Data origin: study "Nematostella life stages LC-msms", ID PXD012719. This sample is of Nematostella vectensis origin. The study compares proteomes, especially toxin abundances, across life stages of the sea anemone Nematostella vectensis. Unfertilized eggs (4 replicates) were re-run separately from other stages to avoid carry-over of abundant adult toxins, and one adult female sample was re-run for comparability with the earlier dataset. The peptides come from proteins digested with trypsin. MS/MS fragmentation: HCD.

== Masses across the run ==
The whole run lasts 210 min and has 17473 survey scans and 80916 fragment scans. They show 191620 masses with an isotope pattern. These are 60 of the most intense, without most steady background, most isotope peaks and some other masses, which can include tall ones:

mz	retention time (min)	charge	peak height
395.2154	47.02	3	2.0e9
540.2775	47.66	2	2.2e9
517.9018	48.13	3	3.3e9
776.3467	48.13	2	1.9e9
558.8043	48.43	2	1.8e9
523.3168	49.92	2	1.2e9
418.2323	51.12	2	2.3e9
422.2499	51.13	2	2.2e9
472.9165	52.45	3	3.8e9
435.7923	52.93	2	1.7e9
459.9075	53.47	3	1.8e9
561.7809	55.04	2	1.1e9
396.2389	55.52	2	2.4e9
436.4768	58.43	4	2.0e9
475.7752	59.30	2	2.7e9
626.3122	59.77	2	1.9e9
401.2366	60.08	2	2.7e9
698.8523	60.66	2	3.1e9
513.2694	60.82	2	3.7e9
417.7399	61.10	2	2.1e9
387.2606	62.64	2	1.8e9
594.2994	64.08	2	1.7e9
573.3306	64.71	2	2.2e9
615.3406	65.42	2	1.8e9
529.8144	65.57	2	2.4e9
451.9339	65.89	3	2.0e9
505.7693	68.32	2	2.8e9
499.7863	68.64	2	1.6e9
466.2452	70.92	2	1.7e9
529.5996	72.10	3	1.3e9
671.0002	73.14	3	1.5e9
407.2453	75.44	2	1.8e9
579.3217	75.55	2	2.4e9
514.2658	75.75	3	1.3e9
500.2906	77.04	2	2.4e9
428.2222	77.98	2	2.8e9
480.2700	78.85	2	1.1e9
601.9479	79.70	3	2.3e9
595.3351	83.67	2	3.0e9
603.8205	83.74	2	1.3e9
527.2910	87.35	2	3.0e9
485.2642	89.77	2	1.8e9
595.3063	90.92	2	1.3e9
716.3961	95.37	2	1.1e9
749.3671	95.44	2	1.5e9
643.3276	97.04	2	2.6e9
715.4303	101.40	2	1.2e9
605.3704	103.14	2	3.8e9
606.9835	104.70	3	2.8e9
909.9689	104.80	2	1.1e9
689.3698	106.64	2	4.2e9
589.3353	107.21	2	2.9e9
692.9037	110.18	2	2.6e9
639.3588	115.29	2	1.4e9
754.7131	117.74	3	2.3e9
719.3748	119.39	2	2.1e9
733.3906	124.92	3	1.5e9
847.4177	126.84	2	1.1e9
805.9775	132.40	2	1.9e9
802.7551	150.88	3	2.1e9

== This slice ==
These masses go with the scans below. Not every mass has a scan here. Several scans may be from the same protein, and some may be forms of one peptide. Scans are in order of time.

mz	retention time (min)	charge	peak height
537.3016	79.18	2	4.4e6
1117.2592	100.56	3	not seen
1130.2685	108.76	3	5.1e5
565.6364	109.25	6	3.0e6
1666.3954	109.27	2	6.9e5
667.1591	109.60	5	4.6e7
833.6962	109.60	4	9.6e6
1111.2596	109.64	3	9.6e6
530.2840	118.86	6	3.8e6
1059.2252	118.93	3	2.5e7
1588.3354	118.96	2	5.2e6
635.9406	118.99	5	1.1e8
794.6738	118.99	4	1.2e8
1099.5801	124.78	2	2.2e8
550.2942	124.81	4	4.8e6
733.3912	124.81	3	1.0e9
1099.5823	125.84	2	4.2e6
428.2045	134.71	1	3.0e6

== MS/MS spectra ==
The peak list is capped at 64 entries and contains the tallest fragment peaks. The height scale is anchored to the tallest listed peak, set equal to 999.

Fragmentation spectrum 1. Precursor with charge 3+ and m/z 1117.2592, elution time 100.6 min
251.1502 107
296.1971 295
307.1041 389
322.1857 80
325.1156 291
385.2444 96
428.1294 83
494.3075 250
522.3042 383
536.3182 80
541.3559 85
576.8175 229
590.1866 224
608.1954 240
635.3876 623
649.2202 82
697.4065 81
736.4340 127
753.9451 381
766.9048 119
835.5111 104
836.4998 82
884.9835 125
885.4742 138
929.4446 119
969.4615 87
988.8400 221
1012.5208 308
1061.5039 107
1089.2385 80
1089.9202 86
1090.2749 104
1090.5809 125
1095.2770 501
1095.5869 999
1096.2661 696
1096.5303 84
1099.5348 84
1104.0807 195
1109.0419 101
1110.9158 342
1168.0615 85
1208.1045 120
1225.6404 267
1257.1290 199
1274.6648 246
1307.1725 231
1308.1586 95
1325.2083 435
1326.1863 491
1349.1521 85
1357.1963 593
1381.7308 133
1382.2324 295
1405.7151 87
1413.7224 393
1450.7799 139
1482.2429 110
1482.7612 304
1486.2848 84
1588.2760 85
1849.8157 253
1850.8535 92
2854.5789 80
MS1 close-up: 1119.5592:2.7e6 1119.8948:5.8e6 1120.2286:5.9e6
Peptide call: VTLAHLTVVQELC[Carbamidomethyl]DM[Oxidation]DLLKTPEHFPIRR via the M+2 peak - 90%
Protein: Vitellogenin (NEMVEDRAFT_v1g205229, A7S177)
Fragment ions: y4 at 541.3559, y9^2 at 576.8175, y11^2 at 697.4065, y12^2 at 753.9451, y14^2 at 884.9835, y20^2 at 1257.1290, y22^2 at 1357.1963, y23^2 at 1413.7224, b4 at 385.2444, b5 at 522.3042, b6 at 635.3876, b7 at 736.4340, b8 at 835.5111, y23-64^2 at 1381.7308, b3-18 at 296.1971, b17-17^2 at 969.4615, a5 at 494.3075, precursor-17^3 at 1110.9158, LAH internal at 322.1857, y23-64^2 M+1 at 1382.2324

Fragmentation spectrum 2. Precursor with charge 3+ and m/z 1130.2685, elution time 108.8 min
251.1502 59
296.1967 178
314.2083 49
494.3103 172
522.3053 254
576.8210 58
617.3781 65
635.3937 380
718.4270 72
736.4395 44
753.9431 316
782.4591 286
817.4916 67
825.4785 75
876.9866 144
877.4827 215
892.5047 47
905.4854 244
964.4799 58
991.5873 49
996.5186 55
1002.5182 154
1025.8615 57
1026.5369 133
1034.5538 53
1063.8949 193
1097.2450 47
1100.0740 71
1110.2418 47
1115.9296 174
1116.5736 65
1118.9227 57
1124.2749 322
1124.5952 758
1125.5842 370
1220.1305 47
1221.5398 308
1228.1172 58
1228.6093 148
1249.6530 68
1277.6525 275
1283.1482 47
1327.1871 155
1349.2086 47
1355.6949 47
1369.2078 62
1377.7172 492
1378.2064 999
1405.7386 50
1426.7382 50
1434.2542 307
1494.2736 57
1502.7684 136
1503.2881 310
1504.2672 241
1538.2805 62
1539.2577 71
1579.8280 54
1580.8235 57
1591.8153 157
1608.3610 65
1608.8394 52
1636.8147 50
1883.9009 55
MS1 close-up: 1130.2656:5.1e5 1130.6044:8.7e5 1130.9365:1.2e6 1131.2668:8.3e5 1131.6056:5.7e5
Peptide call: VTLAHLTVVQELC[Carbamidomethyl]DMDLLK[Carbamidomethyl]TPEHFPIRR - 25% / VTLAHLTVVQE[Carbamidomethyl]LC[Carbamidomethyl]DMDLLKTPEHFPIRR - 5%
Protein: Vitellogenin (NEMVEDRAFT_v1g205229, A7S177), if the peptide is right
Fragment ions (top candidate): y6 at 825.4785, y9^2 at 576.8210, y12^2 at 782.4591, y14^2 at 905.4854, y19^2 at 1228.1172, y20^2 at 1277.6525, y21^2 at 1327.1871, y22^2 at 1377.7172, y23^2 at 1434.2542, y24^2 at 1502.7684, y25^2 at 1538.2805, y27^3 at 1097.2450, b3 at 314.2083, b5 at 522.3053, b6 at 635.3937, b7 at 736.4395, b14 at 1579.8280, b18^2 at 1026.5369, y8-17 at 1034.5538, y22-17^2 at 1369.2078, y24-17^2 at 1494.2736, b3-18 at 296.1967, b6-18 at 617.3781, b7-18 at 718.4270, b8-18 at 817.4916, a5 at 494.3103, precursor-18^3 at 1124.2749, precursor-17^3 at 1124.5952, HL internal at 251.1502, y19^2 M+1 at 1228.6093, b14 M+1 at 1580.8235

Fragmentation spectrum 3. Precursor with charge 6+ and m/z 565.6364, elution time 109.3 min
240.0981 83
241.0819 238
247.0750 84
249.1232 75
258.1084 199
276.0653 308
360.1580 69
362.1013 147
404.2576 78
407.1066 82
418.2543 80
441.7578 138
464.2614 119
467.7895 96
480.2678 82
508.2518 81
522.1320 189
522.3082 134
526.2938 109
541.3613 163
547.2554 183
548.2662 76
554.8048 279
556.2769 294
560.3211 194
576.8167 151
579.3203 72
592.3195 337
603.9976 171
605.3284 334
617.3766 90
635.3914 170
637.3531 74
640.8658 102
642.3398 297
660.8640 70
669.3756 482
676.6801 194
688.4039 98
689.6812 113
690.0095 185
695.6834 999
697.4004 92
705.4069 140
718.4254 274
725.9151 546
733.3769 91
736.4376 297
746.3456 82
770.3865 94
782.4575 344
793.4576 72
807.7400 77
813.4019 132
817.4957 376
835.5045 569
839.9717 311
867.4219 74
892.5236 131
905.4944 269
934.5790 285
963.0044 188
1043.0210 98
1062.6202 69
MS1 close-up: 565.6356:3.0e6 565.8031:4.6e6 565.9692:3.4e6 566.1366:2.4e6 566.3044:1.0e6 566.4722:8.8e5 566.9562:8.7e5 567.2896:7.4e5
Peptide call: VTLAHLTVVQELC[Carbamidomethyl]DMDLLKTPEH[Carbamidomethyl]FPIRR - 60% / VTLAHLTVVQELC[Carbamidomethyl]DMDLLK[Carbamidomethyl]TPEHFPIRR - 10%
Protein: Vitellogenin (NEMVEDRAFT_v1g205229, A7S177), if the peptide is right
Fragment ions (top candidate): y4 at 541.3613, y6^2 at 441.7578, y8^2 at 554.8048, y9^2 at 605.3284, y10^2 at 669.3756, y11^2 at 725.9151, y12^2 at 782.4575, y13^2 at 839.9717, y13^3 at 560.3211, y14^2 at 905.4944, y14^3 at 603.9976, y15^2 at 963.0044, y15^3 at 642.3398, y16^2 at 1043.0210, y16^3 at 695.6834, y17^3 at 733.3769, b5 at 522.3082, b6 at 635.3914, b7 at 736.4376, b8 at 835.5045, b8^2 at 418.2543, b9 at 934.5790, b9^2 at 467.7895, b10 at 1062.6202, y10-17^2 at 660.8640, b6-18 at 617.3766, b7-18 at 718.4254, b8-18 at 817.4957, QE-18 internal at 240.0981, DM internal at 247.0750, QE internal at 258.1084, C[Carbamidomethyl]D internal at 276.0653, MDL internal at 360.1580, DMD internal at 362.1013, C[Carbamidomethyl]DM internal at 407.1066, C[Carbamidomethyl]DMD internal at 522.1320

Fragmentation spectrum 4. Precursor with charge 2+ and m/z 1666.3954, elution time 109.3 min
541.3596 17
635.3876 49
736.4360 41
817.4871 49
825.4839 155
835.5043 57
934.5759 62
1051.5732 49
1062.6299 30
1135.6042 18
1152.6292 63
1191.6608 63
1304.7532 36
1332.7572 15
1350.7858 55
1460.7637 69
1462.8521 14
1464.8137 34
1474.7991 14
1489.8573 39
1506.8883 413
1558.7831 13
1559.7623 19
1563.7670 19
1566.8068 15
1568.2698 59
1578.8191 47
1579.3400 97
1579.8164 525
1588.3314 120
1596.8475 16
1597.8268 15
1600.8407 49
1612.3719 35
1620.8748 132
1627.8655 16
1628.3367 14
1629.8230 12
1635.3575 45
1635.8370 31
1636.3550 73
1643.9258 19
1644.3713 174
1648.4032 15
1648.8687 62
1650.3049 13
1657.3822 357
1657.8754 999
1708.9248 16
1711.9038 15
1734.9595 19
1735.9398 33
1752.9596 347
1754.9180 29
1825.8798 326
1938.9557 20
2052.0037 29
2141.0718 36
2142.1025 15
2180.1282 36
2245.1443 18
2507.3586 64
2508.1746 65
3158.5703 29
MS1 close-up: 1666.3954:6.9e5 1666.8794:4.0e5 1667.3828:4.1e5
Peptide call: VTLAHLTVVQELC[Carbamidomethyl]DMDLLKTPEHFPIRR - 90%
Protein: Vitellogenin (NEMVEDRAFT_v1g205229, A7S177)
Fragment ions: y4 at 541.3596, y6 at 825.4839, y8 at 1051.5732, y9 at 1152.6292, y12 at 1506.8883, y14 at 1752.9596, y17 at 2141.0718, b6 at 635.3876, b7 at 736.4360, b8 at 835.5043, b9 at 934.5759, b10 at 1062.6299, b11 at 1191.6608, b12 at 1304.7532, b14 at 1579.8164, b16 at 1825.8798, b17 at 1938.9557, b19 at 2180.1282, b27^2 at 1579.3400, y9-17 at 1135.6042, y12-17 at 1489.8573, y14-18 at 1734.9595, y14-17 at 1735.9398, b8-18 at 817.4871, precursor-18^2 at 1657.3822, precursor-17^2 at 1657.8754

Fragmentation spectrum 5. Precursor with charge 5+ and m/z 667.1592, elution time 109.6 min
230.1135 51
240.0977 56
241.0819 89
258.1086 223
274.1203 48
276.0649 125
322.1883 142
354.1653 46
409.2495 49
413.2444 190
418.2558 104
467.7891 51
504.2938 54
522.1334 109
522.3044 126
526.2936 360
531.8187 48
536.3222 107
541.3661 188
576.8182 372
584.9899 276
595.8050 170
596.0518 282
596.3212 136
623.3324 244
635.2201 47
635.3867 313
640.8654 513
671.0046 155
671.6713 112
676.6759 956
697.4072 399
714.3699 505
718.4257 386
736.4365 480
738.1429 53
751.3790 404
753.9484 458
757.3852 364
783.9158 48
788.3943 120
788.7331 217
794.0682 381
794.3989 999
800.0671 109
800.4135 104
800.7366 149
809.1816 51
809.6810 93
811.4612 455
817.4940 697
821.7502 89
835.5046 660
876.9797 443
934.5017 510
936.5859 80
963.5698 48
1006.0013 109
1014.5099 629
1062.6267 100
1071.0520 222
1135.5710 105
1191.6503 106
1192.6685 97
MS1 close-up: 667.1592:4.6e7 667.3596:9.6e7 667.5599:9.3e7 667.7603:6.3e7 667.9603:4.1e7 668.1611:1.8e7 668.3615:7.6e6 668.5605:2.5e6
The same neutral mass as scan 4, at another charge and at about the same time. Shared peaks include that scan's b6, b7, b8 and b10.
Peptide call: VTLAHLTVVQELC[Carbamidomethyl]DMDLLKTPEHFPIRR - 99%
Protein: Vitellogenin (NEMVEDRAFT_v1g205229, A7S177)
Fragment ions: y6^2 at 413.2444, y8^2 at 526.2936, y9^2 at 576.8182, y10^2 at 640.8654, y11^2 at 697.4072, y12^2 at 753.9484, y13^2 at 811.4612, y14^2 at 876.9797, y14^3 at 584.9899, y15^2 at 934.5017, y15^3 at 623.3324, y16^2 at 1014.5099, y16^3 at 676.6759, y17^2 at 1071.0520, y17^3 at 714.3699, y18^2 at 1135.5710, y18^3 at 757.3852, y19^3 at 800.0671, b5 at 522.3044, b6 at 635.3867, b7 at 736.4365, b8 at 835.5046, b8^2 at 418.2558, b9^2 at 467.7891, b10 at 1062.6267, b10^2 at 531.8187, y16-17^2 at 1006.0013, b5-18 at 504.2938, b7-18 at 718.4257, b8-18 at 817.4940, b8-18^2 at 409.2495, QE-28 internal at 230.1135, QE-18 internal at 240.0977, QE internal at 258.1086, LC[Carbamidomethyl] internal at 274.1203, C[Carbamidomethyl]D internal at 276.0649, LAH internal at 322.1883, C[Carbamidomethyl]DMD internal at 522.1334

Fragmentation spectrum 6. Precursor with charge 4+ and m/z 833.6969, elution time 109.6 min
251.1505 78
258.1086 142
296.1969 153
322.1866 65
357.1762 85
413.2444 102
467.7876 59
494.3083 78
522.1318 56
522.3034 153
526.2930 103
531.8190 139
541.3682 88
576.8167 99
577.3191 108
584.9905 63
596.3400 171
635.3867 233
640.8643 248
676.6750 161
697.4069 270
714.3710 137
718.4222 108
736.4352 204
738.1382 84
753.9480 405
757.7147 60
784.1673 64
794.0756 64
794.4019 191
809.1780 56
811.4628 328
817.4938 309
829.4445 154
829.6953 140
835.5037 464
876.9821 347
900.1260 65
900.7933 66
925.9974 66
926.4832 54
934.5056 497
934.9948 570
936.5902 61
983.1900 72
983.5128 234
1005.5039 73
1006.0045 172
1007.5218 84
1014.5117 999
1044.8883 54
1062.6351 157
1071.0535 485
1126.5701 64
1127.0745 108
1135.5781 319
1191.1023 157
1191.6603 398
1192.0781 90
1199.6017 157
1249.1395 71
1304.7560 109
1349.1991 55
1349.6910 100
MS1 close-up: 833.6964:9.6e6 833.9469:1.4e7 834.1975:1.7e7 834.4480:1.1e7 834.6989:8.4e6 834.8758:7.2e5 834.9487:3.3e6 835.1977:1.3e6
The same neutral mass as scan 5, at another charge and at about the same time. Shared peaks include scan 5's y13^2, y14^2, y14^3, y16^2, y16^3, y17^2, y17^3 and y18^2.
Peptide call: VTLAHLTVVQELC[Carbamidomethyl]DMDLLKTPEHFPIRR - 99%
Protein: Vitellogenin (NEMVEDRAFT_v1g205229, A7S177)
Fragment ions: y6^2 at 413.2444, y8^2 at 526.2930, y9^2 at 576.8167, y10^2 at 640.8643, y11^2 at 697.4069, y12^2 at 753.9480, y13^2 at 811.4628, y14^2 at 876.9821, y14^3 at 584.9905, y16^2 at 1014.5117, y16^3 at 676.6750, y17^2 at 1071.0535, y17^3 at 714.3710, y18^2 at 1135.5781, y19^2 at 1199.6017, y20^2 at 1249.1395, y22^2 at 1349.1991, b5 at 522.3034, b6 at 635.3867, b7 at 736.4352, b8 at 835.5037, b9^2 at 467.7876, b10 at 1062.6351, b10^2 at 531.8190, b11^2 at 596.3400, b12 at 1304.7560, y16-18^2 at 1005.5039, y16-17^2 at 1006.0045, y18-18^2 at 1126.5701, b3-18 at 296.1969, b7-18 at 718.4222, b8-18 at 817.4938, a5 at 494.3083, precursor-17^4 at 829.4445, HL internal at 251.1505, QE internal at 258.1086, LAH internal at 322.1866, VQE internal at 357.1762, C[Carbamidomethyl]DMD internal at 522.1318, y9^2 M+1 at 577.3191, precursor-17^4 M+1 at 829.6953, y18-18^2 M+1 at 1127.0745, y22^2 M+1 at 1349.6910

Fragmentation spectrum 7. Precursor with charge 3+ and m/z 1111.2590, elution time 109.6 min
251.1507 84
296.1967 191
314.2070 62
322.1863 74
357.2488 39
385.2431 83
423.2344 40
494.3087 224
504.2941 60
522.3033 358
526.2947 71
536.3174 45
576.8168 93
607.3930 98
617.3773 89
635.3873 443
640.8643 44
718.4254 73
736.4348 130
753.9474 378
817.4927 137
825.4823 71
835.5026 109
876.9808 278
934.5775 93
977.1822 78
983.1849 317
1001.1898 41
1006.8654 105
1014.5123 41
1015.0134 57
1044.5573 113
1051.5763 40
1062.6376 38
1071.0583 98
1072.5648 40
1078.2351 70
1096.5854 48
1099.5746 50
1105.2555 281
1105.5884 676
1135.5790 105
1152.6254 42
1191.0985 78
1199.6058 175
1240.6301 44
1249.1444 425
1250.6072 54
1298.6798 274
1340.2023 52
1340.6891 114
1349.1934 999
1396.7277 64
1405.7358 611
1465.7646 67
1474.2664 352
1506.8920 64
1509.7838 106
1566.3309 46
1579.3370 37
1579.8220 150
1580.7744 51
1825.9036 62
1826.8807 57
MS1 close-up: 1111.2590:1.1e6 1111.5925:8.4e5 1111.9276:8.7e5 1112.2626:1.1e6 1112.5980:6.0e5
Same neutral mass as scan 6, in a different charge state and at about the same time. Recurring here: that scan's y12^2, y14^2, y16^2, y17^2, y18^2, y19^2, y20^2 and y22^2.
Peptide call: VTLAHLTVVQELC[Carbamidomethyl]DMDLLKTPEHFPIRR - 99%
Protein: Vitellogenin (NEMVEDRAFT_v1g205229, A7S177)
Fragment ions: y6 at 825.4823, y8 at 1051.5763, y8^2 at 526.2947, y9 at 1152.6254, y9^2 at 576.8168, y10^2 at 640.8643, y12 at 1506.8920, y12^2 at 753.9474, y14^2 at 876.9808, y16^2 at 1014.5123, y17^2 at 1071.0583, y18^2 at 1135.5790, y19^2 at 1199.6058, y20^2 at 1249.1444, y21^2 at 1298.6798, y22^2 at 1349.1934, y23^2 at 1405.7358, y24^2 at 1474.2664, y25^2 at 1509.7838, y25^3 at 1006.8654, y26^2 at 1566.3309, y26^3 at 1044.5573, y27^3 at 1078.2351, b3 at 314.2070, b4 at 385.2431, b5 at 522.3033, b6 at 635.3873, b7 at 736.4348, b8 at 835.5026, b9 at 934.5775, b10 at 1062.6376, b14 at 1579.8220, b27^2 at 1579.3370, y19-17^2 at 1191.0985, y20-17^2 at 1240.6301, y22-18^2 at 1340.2023, y22-17^2 at 1340.6891, y23-18^2 at 1396.7277, y24-17^2 at 1465.7646, b3-18 at 296.1967, b5-18 at 504.2941, b6-18 at 617.3773, b7-18 at 718.4254, b8-18 at 817.4927, a4 at 357.2488, a5 at 494.3087, a6 at 607.3930, precursor-18^3 at 1105.2555, precursor-17^3 at 1105.5884, HL internal at 251.1507, LAH internal at 322.1863, TLAH internal at 423.2344, y16^2 M+1 at 1015.0134

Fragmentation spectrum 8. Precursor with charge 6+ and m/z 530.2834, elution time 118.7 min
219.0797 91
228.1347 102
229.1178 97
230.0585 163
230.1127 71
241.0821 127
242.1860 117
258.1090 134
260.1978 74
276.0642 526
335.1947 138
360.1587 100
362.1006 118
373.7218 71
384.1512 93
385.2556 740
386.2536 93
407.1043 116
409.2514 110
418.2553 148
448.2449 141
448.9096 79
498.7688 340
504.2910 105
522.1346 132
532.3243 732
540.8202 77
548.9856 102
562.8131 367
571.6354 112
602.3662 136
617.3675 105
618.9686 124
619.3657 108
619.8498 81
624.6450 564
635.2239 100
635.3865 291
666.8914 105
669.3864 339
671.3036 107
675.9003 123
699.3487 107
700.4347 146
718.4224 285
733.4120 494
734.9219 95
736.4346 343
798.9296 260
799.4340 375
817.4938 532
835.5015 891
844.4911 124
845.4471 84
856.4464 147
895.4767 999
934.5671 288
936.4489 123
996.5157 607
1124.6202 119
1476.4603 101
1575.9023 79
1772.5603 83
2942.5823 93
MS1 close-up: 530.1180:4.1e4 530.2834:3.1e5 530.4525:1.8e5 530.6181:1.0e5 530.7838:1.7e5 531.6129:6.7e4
Peptide call: VTLAHLTVVQELC[Carbamidomethyl]DMDLLKTPEHFPIR via the M+1 peak - 98%
Protein: Vitellogenin (NEMVEDRAFT_v1g205229, A7S177)
Fragment ions: y3 at 385.2556, y4 at 532.3243, y5 at 669.3864, y5^2 at 335.1947, y7 at 895.4767, y7^2 at 448.2449, y8 at 996.5157, y8^2 at 498.7688, y9 at 1124.6202, y9^2 at 562.8131, y11^2 at 675.9003, y12^2 at 733.4120, y13^2 at 798.9296, y14^2 at 856.4464, y15^2 at 936.4489, y15^3 at 624.6450, b6 at 635.3865, b7 at 736.4346, b8 at 835.5015, b8^2 at 418.2553, b9 at 934.5671, y11-18^2 at 666.8914, b5-18 at 504.2910, b7-18 at 718.4224, b8-18 at 817.4938, b8-18^2 at 409.2514, VQ internal at 228.1347, DL internal at 229.1178, QE-28 internal at 230.1127, LK internal at 242.1860, QE internal at 258.1090, C[Carbamidomethyl]D internal at 276.0642, MDL internal at 360.1587, DMD internal at 362.1006, C[Carbamidomethyl]DM internal at 407.1043, C[Carbamidomethyl]DMD internal at 522.1346, y13^2 M+1 at 799.4340

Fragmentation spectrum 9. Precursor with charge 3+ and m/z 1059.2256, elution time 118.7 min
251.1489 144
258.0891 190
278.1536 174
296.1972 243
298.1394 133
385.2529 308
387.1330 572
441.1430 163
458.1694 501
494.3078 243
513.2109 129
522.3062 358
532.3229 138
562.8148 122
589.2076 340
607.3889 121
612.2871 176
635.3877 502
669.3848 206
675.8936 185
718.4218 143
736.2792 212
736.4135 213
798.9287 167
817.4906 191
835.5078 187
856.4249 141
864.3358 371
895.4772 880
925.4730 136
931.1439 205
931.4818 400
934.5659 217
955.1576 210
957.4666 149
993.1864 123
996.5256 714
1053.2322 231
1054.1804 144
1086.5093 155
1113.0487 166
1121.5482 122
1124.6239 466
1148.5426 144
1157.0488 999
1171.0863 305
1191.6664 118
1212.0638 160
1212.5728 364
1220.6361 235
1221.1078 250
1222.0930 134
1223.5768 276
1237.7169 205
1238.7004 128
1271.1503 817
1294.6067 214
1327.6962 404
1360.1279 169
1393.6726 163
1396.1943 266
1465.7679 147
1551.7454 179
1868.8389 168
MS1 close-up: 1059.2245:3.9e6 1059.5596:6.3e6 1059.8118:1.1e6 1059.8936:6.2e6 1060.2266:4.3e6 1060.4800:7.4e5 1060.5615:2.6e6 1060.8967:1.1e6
Relative to scan 7, this peptide measures about 156.10 Da lighter. Recurring here: scan 7's b5, b6, b8 and b9. Shifted by that mass, divided by the ion's charge: that scan's y6 to 669.3848 (y5 here), y8 to 895.4772 (y7 here), y9 to 996.5256 (y8 here), y10^2 to 562.8148 (y9^2 here), y12^2 to 675.8936 (y11^2 here).
Peptide call: VTLAHLTVVQELC[Carbamidomethyl]DMDLLKTPEHFPIR - 99%
Protein: Vitellogenin (NEMVEDRAFT_v1g205229, A7S177)
Fragment ions: y3 at 385.2529, y4 at 532.3229, y5 at 669.3848, y7 at 895.4772, y8 at 996.5256, y9 at 1124.6239, y9^2 at 562.8148, y10 at 1237.7169, y11^2 at 675.8936, y13^2 at 798.9287, y18^2 at 1121.5482, y19^2 at 1171.0863, y20^2 at 1220.6361, y21^2 at 1271.1503, y22^2 at 1327.6962, b5 at 522.3062, b6 at 635.3877, b8 at 835.5078, b9 at 934.5659, b11 at 1191.6664, b24^2 at 1396.1943, y18-17^2 at 1113.0487, b3-18 at 296.1972, b7-18 at 718.4218, b8-18 at 817.4906, a5 at 494.3078, a6 at 607.3889, precursor-18^3 at 1053.2322, HL internal at 251.1489
Probable co-eluting peptide: C[Carbamidomethyl]PEAMFQPSFLGMESAGIHETTYNSIMK (3+), giving b2 at 258.0891, y2 at 278.1536, b3 at 387.1330, b4 at 458.1694, b5 at 589.2076, b6 at 736.2792, y7 at 856.4249, b7 at 864.3358, y8 at 957.4666, y9 at 1086.5093, y10 at 1223.5768, y12 at 1393.6726, y14 at 1551.7454, y17 at 1868.8389

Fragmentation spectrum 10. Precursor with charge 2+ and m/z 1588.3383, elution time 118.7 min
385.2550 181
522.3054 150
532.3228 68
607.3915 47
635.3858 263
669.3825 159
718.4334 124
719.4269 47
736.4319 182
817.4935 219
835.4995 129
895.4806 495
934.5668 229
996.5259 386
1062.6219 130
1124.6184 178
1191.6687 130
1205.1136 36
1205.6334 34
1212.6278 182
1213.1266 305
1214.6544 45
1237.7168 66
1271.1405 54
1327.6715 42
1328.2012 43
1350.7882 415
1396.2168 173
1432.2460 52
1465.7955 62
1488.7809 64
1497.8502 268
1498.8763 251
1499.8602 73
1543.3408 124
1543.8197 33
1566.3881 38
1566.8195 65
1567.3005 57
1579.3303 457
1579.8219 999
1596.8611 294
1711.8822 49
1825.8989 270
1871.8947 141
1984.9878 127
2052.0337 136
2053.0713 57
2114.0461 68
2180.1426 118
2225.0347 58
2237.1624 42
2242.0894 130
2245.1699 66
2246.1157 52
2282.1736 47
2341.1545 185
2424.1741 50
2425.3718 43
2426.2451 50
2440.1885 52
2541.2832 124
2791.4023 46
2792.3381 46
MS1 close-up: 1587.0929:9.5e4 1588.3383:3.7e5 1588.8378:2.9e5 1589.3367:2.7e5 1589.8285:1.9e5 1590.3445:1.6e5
Same neutral mass as scan 9, at another charge and at about the same time. The peaks in common include that scan's y4, y5, y7, y8, y9, y10, y21^2 and y22^2.
Peptide call: VTLAHLTVVQELC[Carbamidomethyl]DMDLLKTPEHFPIR - 99%
Protein: Vitellogenin (NEMVEDRAFT_v1g205229, A7S177)
Fragment ions: y3 at 385.2550, y4 at 532.3228, y5 at 669.3825, y7 at 895.4806, y8 at 996.5259, y9 at 1124.6184, y10 at 1237.7168, y11 at 1350.7882, y12 at 1465.7955, y13 at 1596.8611, y14 at 1711.8822, y15 at 1871.8947, y16 at 1984.9878, y17 at 2114.0461, y18 at 2242.0894, y19 at 2341.1545, y21 at 2541.2832, y21^2 at 1271.1405, y22^2 at 1327.6715, b5 at 522.3054, b6 at 635.3858, b7 at 736.4319, b8 at 835.4995, b9 at 934.5668, b10 at 1062.6219, b11 at 1191.6687, b14 at 1579.8219, b16 at 1825.8989, b18 at 2052.0337, b19 at 2180.1426, b24 at 2791.4023, b24^2 at 1396.2168, y18-17 at 2225.0347, b7-18 at 718.4334, b8-18 at 817.4935, a6 at 607.3915, precursor-18^2 at 1579.3303

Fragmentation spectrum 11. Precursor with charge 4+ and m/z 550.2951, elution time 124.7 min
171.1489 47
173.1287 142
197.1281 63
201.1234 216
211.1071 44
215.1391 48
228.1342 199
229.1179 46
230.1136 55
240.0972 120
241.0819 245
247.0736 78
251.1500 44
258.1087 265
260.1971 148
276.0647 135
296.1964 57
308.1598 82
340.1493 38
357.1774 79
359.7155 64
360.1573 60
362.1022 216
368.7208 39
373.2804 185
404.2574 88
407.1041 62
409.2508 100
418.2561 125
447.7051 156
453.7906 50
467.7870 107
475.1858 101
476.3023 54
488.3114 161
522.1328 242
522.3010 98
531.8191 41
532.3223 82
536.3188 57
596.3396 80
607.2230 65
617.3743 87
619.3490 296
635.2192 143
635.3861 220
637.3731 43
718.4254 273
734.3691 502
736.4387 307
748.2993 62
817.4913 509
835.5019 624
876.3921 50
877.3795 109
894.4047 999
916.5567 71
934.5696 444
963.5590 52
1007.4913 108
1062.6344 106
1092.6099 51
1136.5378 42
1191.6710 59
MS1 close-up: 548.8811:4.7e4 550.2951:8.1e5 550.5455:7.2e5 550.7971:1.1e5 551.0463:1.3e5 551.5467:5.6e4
Compared with scan 9, this peptide measures about 977.50 Da lighter. The peaks in common include that scan's b5, b6, b8, b9 and b11.
Peptide call: VTLAHLTVVQELC[Carbamidomethyl]DMDLLK - 99%
Protein: Vitellogenin (NEMVEDRAFT_v1g205229, A7S177)
Fragment ions: y2 at 260.1971, y3 at 373.2804, y4 at 488.3114, y5 at 619.3490, y6 at 734.3691, y7 at 894.4047, y7^2 at 447.7051, y8 at 1007.4913, y9 at 1136.5378, b2 at 201.1234, b5 at 522.3010, b6 at 635.3861, b7 at 736.4387, b7^2 at 368.7208, b8 at 835.5019, b8^2 at 418.2561, b9 at 934.5696, b9^2 at 467.7870, b10 at 1062.6344, b10^2 at 531.8191, b11 at 1191.6710, b11^2 at 596.3396, y7-18 at 876.3921, y7-17 at 877.3795, b3-18 at 296.1964, b6-18 at 617.3743, b7-18 at 718.4254, b7-18^2 at 359.7155, b8-18 at 817.4913, b8-18^2 at 409.2508, b9-18 at 916.5567, a2 at 173.1287, TL-18 internal at 197.1281, TL internal at 215.1391, VQ internal at 228.1342, DL internal at 229.1179, QE-28 internal at 230.1136, QE-18 internal at 240.0972, DM internal at 247.0736, HL internal at 251.1500, QE internal at 258.1087, C[Carbamidomethyl]D internal at 276.0647, VQE internal at 357.1774, MDL internal at 360.1573, DMD internal at 362.1022, C[Carbamidomethyl]DM internal at 407.1041, DMDL internal at 475.1858, C[Carbamidomethyl]DMD internal at 522.1328

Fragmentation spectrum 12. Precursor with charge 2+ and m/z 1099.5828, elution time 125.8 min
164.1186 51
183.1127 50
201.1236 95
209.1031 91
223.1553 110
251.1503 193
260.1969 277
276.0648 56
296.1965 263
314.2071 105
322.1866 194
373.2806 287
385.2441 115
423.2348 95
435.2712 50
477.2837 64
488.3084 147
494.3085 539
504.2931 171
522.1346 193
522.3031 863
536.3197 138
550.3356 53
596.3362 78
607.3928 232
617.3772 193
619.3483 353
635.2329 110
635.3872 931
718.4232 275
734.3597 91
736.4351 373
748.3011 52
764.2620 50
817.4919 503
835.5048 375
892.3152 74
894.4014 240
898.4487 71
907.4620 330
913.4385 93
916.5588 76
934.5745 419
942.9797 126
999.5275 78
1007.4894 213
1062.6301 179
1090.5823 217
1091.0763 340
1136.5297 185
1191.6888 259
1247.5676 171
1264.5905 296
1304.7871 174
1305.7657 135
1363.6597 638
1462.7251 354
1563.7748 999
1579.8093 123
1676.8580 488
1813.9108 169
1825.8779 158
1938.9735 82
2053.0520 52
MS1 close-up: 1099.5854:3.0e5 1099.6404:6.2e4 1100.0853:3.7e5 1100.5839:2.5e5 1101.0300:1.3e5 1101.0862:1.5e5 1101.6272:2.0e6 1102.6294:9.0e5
The same neutral mass as scan 11, in a different charge state. Recurring here: scan 11's b11^2, y2, y3, y4, y5, y7, y8 and y9.
Peptide call: VTLAHLTVVQELC[Carbamidomethyl]DMDLLK - 99%
Protein: Vitellogenin (NEMVEDRAFT_v1g205229, A7S177)
Fragment ions: y2 at 260.1969, y3 at 373.2806, y4 at 488.3084, y5 at 619.3483, y7 at 894.4014, y8 at 1007.4894, y9 at 1136.5297, y10 at 1264.5905, y11 at 1363.6597, y12 at 1462.7251, y13 at 1563.7748, y14 at 1676.8580, y15 at 1813.9108, y15^2 at 907.4620, y16^2 at 942.9797, y17^2 at 999.5275, b2 at 201.1236, b3 at 314.2071, b4 at 385.2441, b5 at 522.3031, b6 at 635.3872, b7 at 736.4351, b8 at 835.5048, b9 at 934.5745, b10 at 1062.6301, b11^2 at 596.3362, b14 at 1579.8093, b16 at 1825.8779, b16^2 at 913.4385, b17 at 1938.9735, y10-17 at 1247.5676, y15-18^2 at 898.4487, b2-18 at 183.1127, b3-18 at 296.1965, b5-18 at 504.2931, b6-18 at 617.3772, b7-18 at 718.4232, b8-18 at 817.4919, b9-18 at 916.5588, a5 at 494.3085, a6 at 607.3928, precursor-18^2 at 1090.5823, precursor-17^2 at 1091.0763, AH internal at 209.1031, HL-28 internal at 223.1553, HL internal at 251.1503, C[Carbamidomethyl]D internal at 276.0648, LAH internal at 322.1866, TLAH internal at 423.2348, LAHL internal at 435.2712, C[Carbamidomethyl]DMD internal at 522.1346

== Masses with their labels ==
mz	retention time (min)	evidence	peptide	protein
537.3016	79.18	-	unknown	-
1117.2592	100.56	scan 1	VTLAHLTVVQELC[Carbamidomethyl]DM[Oxidation]DLLKTPEHFPIRR via the M+2 peak	Vitellogenin (A7S177)
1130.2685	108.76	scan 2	VTLAHLTVVQELC[Carbamidomethyl]DMDLLK[Carbamidomethyl]TPEHFPIRR (only a guess)	Vitellogenin (A7S177), if the peptide is right
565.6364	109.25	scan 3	VTLAHLTVVQELC[Carbamidomethyl]DMDLLKTPEH[Carbamidomethyl]FPIRR (uncertain)	Vitellogenin (A7S177), if the peptide is right
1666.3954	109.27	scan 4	VTLAHLTVVQELC[Carbamidomethyl]DMDLLKTPEHFPIRR	Vitellogenin (A7S177)
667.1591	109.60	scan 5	VTLAHLTVVQELC[Carbamidomethyl]DMDLLKTPEHFPIRR	Vitellogenin (A7S177)
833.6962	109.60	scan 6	VTLAHLTVVQELC[Carbamidomethyl]DMDLLKTPEHFPIRR	Vitellogenin (A7S177)
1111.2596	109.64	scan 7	VTLAHLTVVQELC[Carbamidomethyl]DMDLLKTPEHFPIRR	Vitellogenin (A7S177)
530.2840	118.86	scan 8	VTLAHLTVVQELC[Carbamidomethyl]DMDLLKTPEHFPIR via the M+1 peak	Vitellogenin (A7S177)
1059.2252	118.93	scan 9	VTLAHLTVVQELC[Carbamidomethyl]DMDLLKTPEHFPIR	Vitellogenin (A7S177)
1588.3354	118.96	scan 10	VTLAHLTVVQELC[Carbamidomethyl]DMDLLKTPEHFPIR	Vitellogenin (A7S177)
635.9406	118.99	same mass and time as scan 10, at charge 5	VTLAHLTVVQELC[Carbamidomethyl]DMDLLKTPEHFPIR	Vitellogenin (A7S177)
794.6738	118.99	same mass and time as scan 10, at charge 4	VTLAHLTVVQELC[Carbamidomethyl]DMDLLKTPEHFPIR	Vitellogenin (A7S177)
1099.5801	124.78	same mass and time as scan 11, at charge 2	VTLAHLTVVQELC[Carbamidomethyl]DMDLLK	Vitellogenin (A7S177)
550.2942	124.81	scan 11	VTLAHLTVVQELC[Carbamidomethyl]DMDLLK	Vitellogenin (A7S177)
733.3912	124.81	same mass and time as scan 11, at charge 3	VTLAHLTVVQELC[Carbamidomethyl]DMDLLK	Vitellogenin (A7S177)
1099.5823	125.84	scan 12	VTLAHLTVVQELC[Carbamidomethyl]DMDLLK	Vitellogenin (A7S177)
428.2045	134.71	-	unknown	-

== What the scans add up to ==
- Scans 1, 4, 5, 6, 7, 8, 9, 10, 11 and 12: 3 peptides of Vitellogenin (NEMVEDRAFT_v1g205229, A7S177). These scans cover residues 487-514 of its 1488 residues. Scans 2 and 3 may belong here too.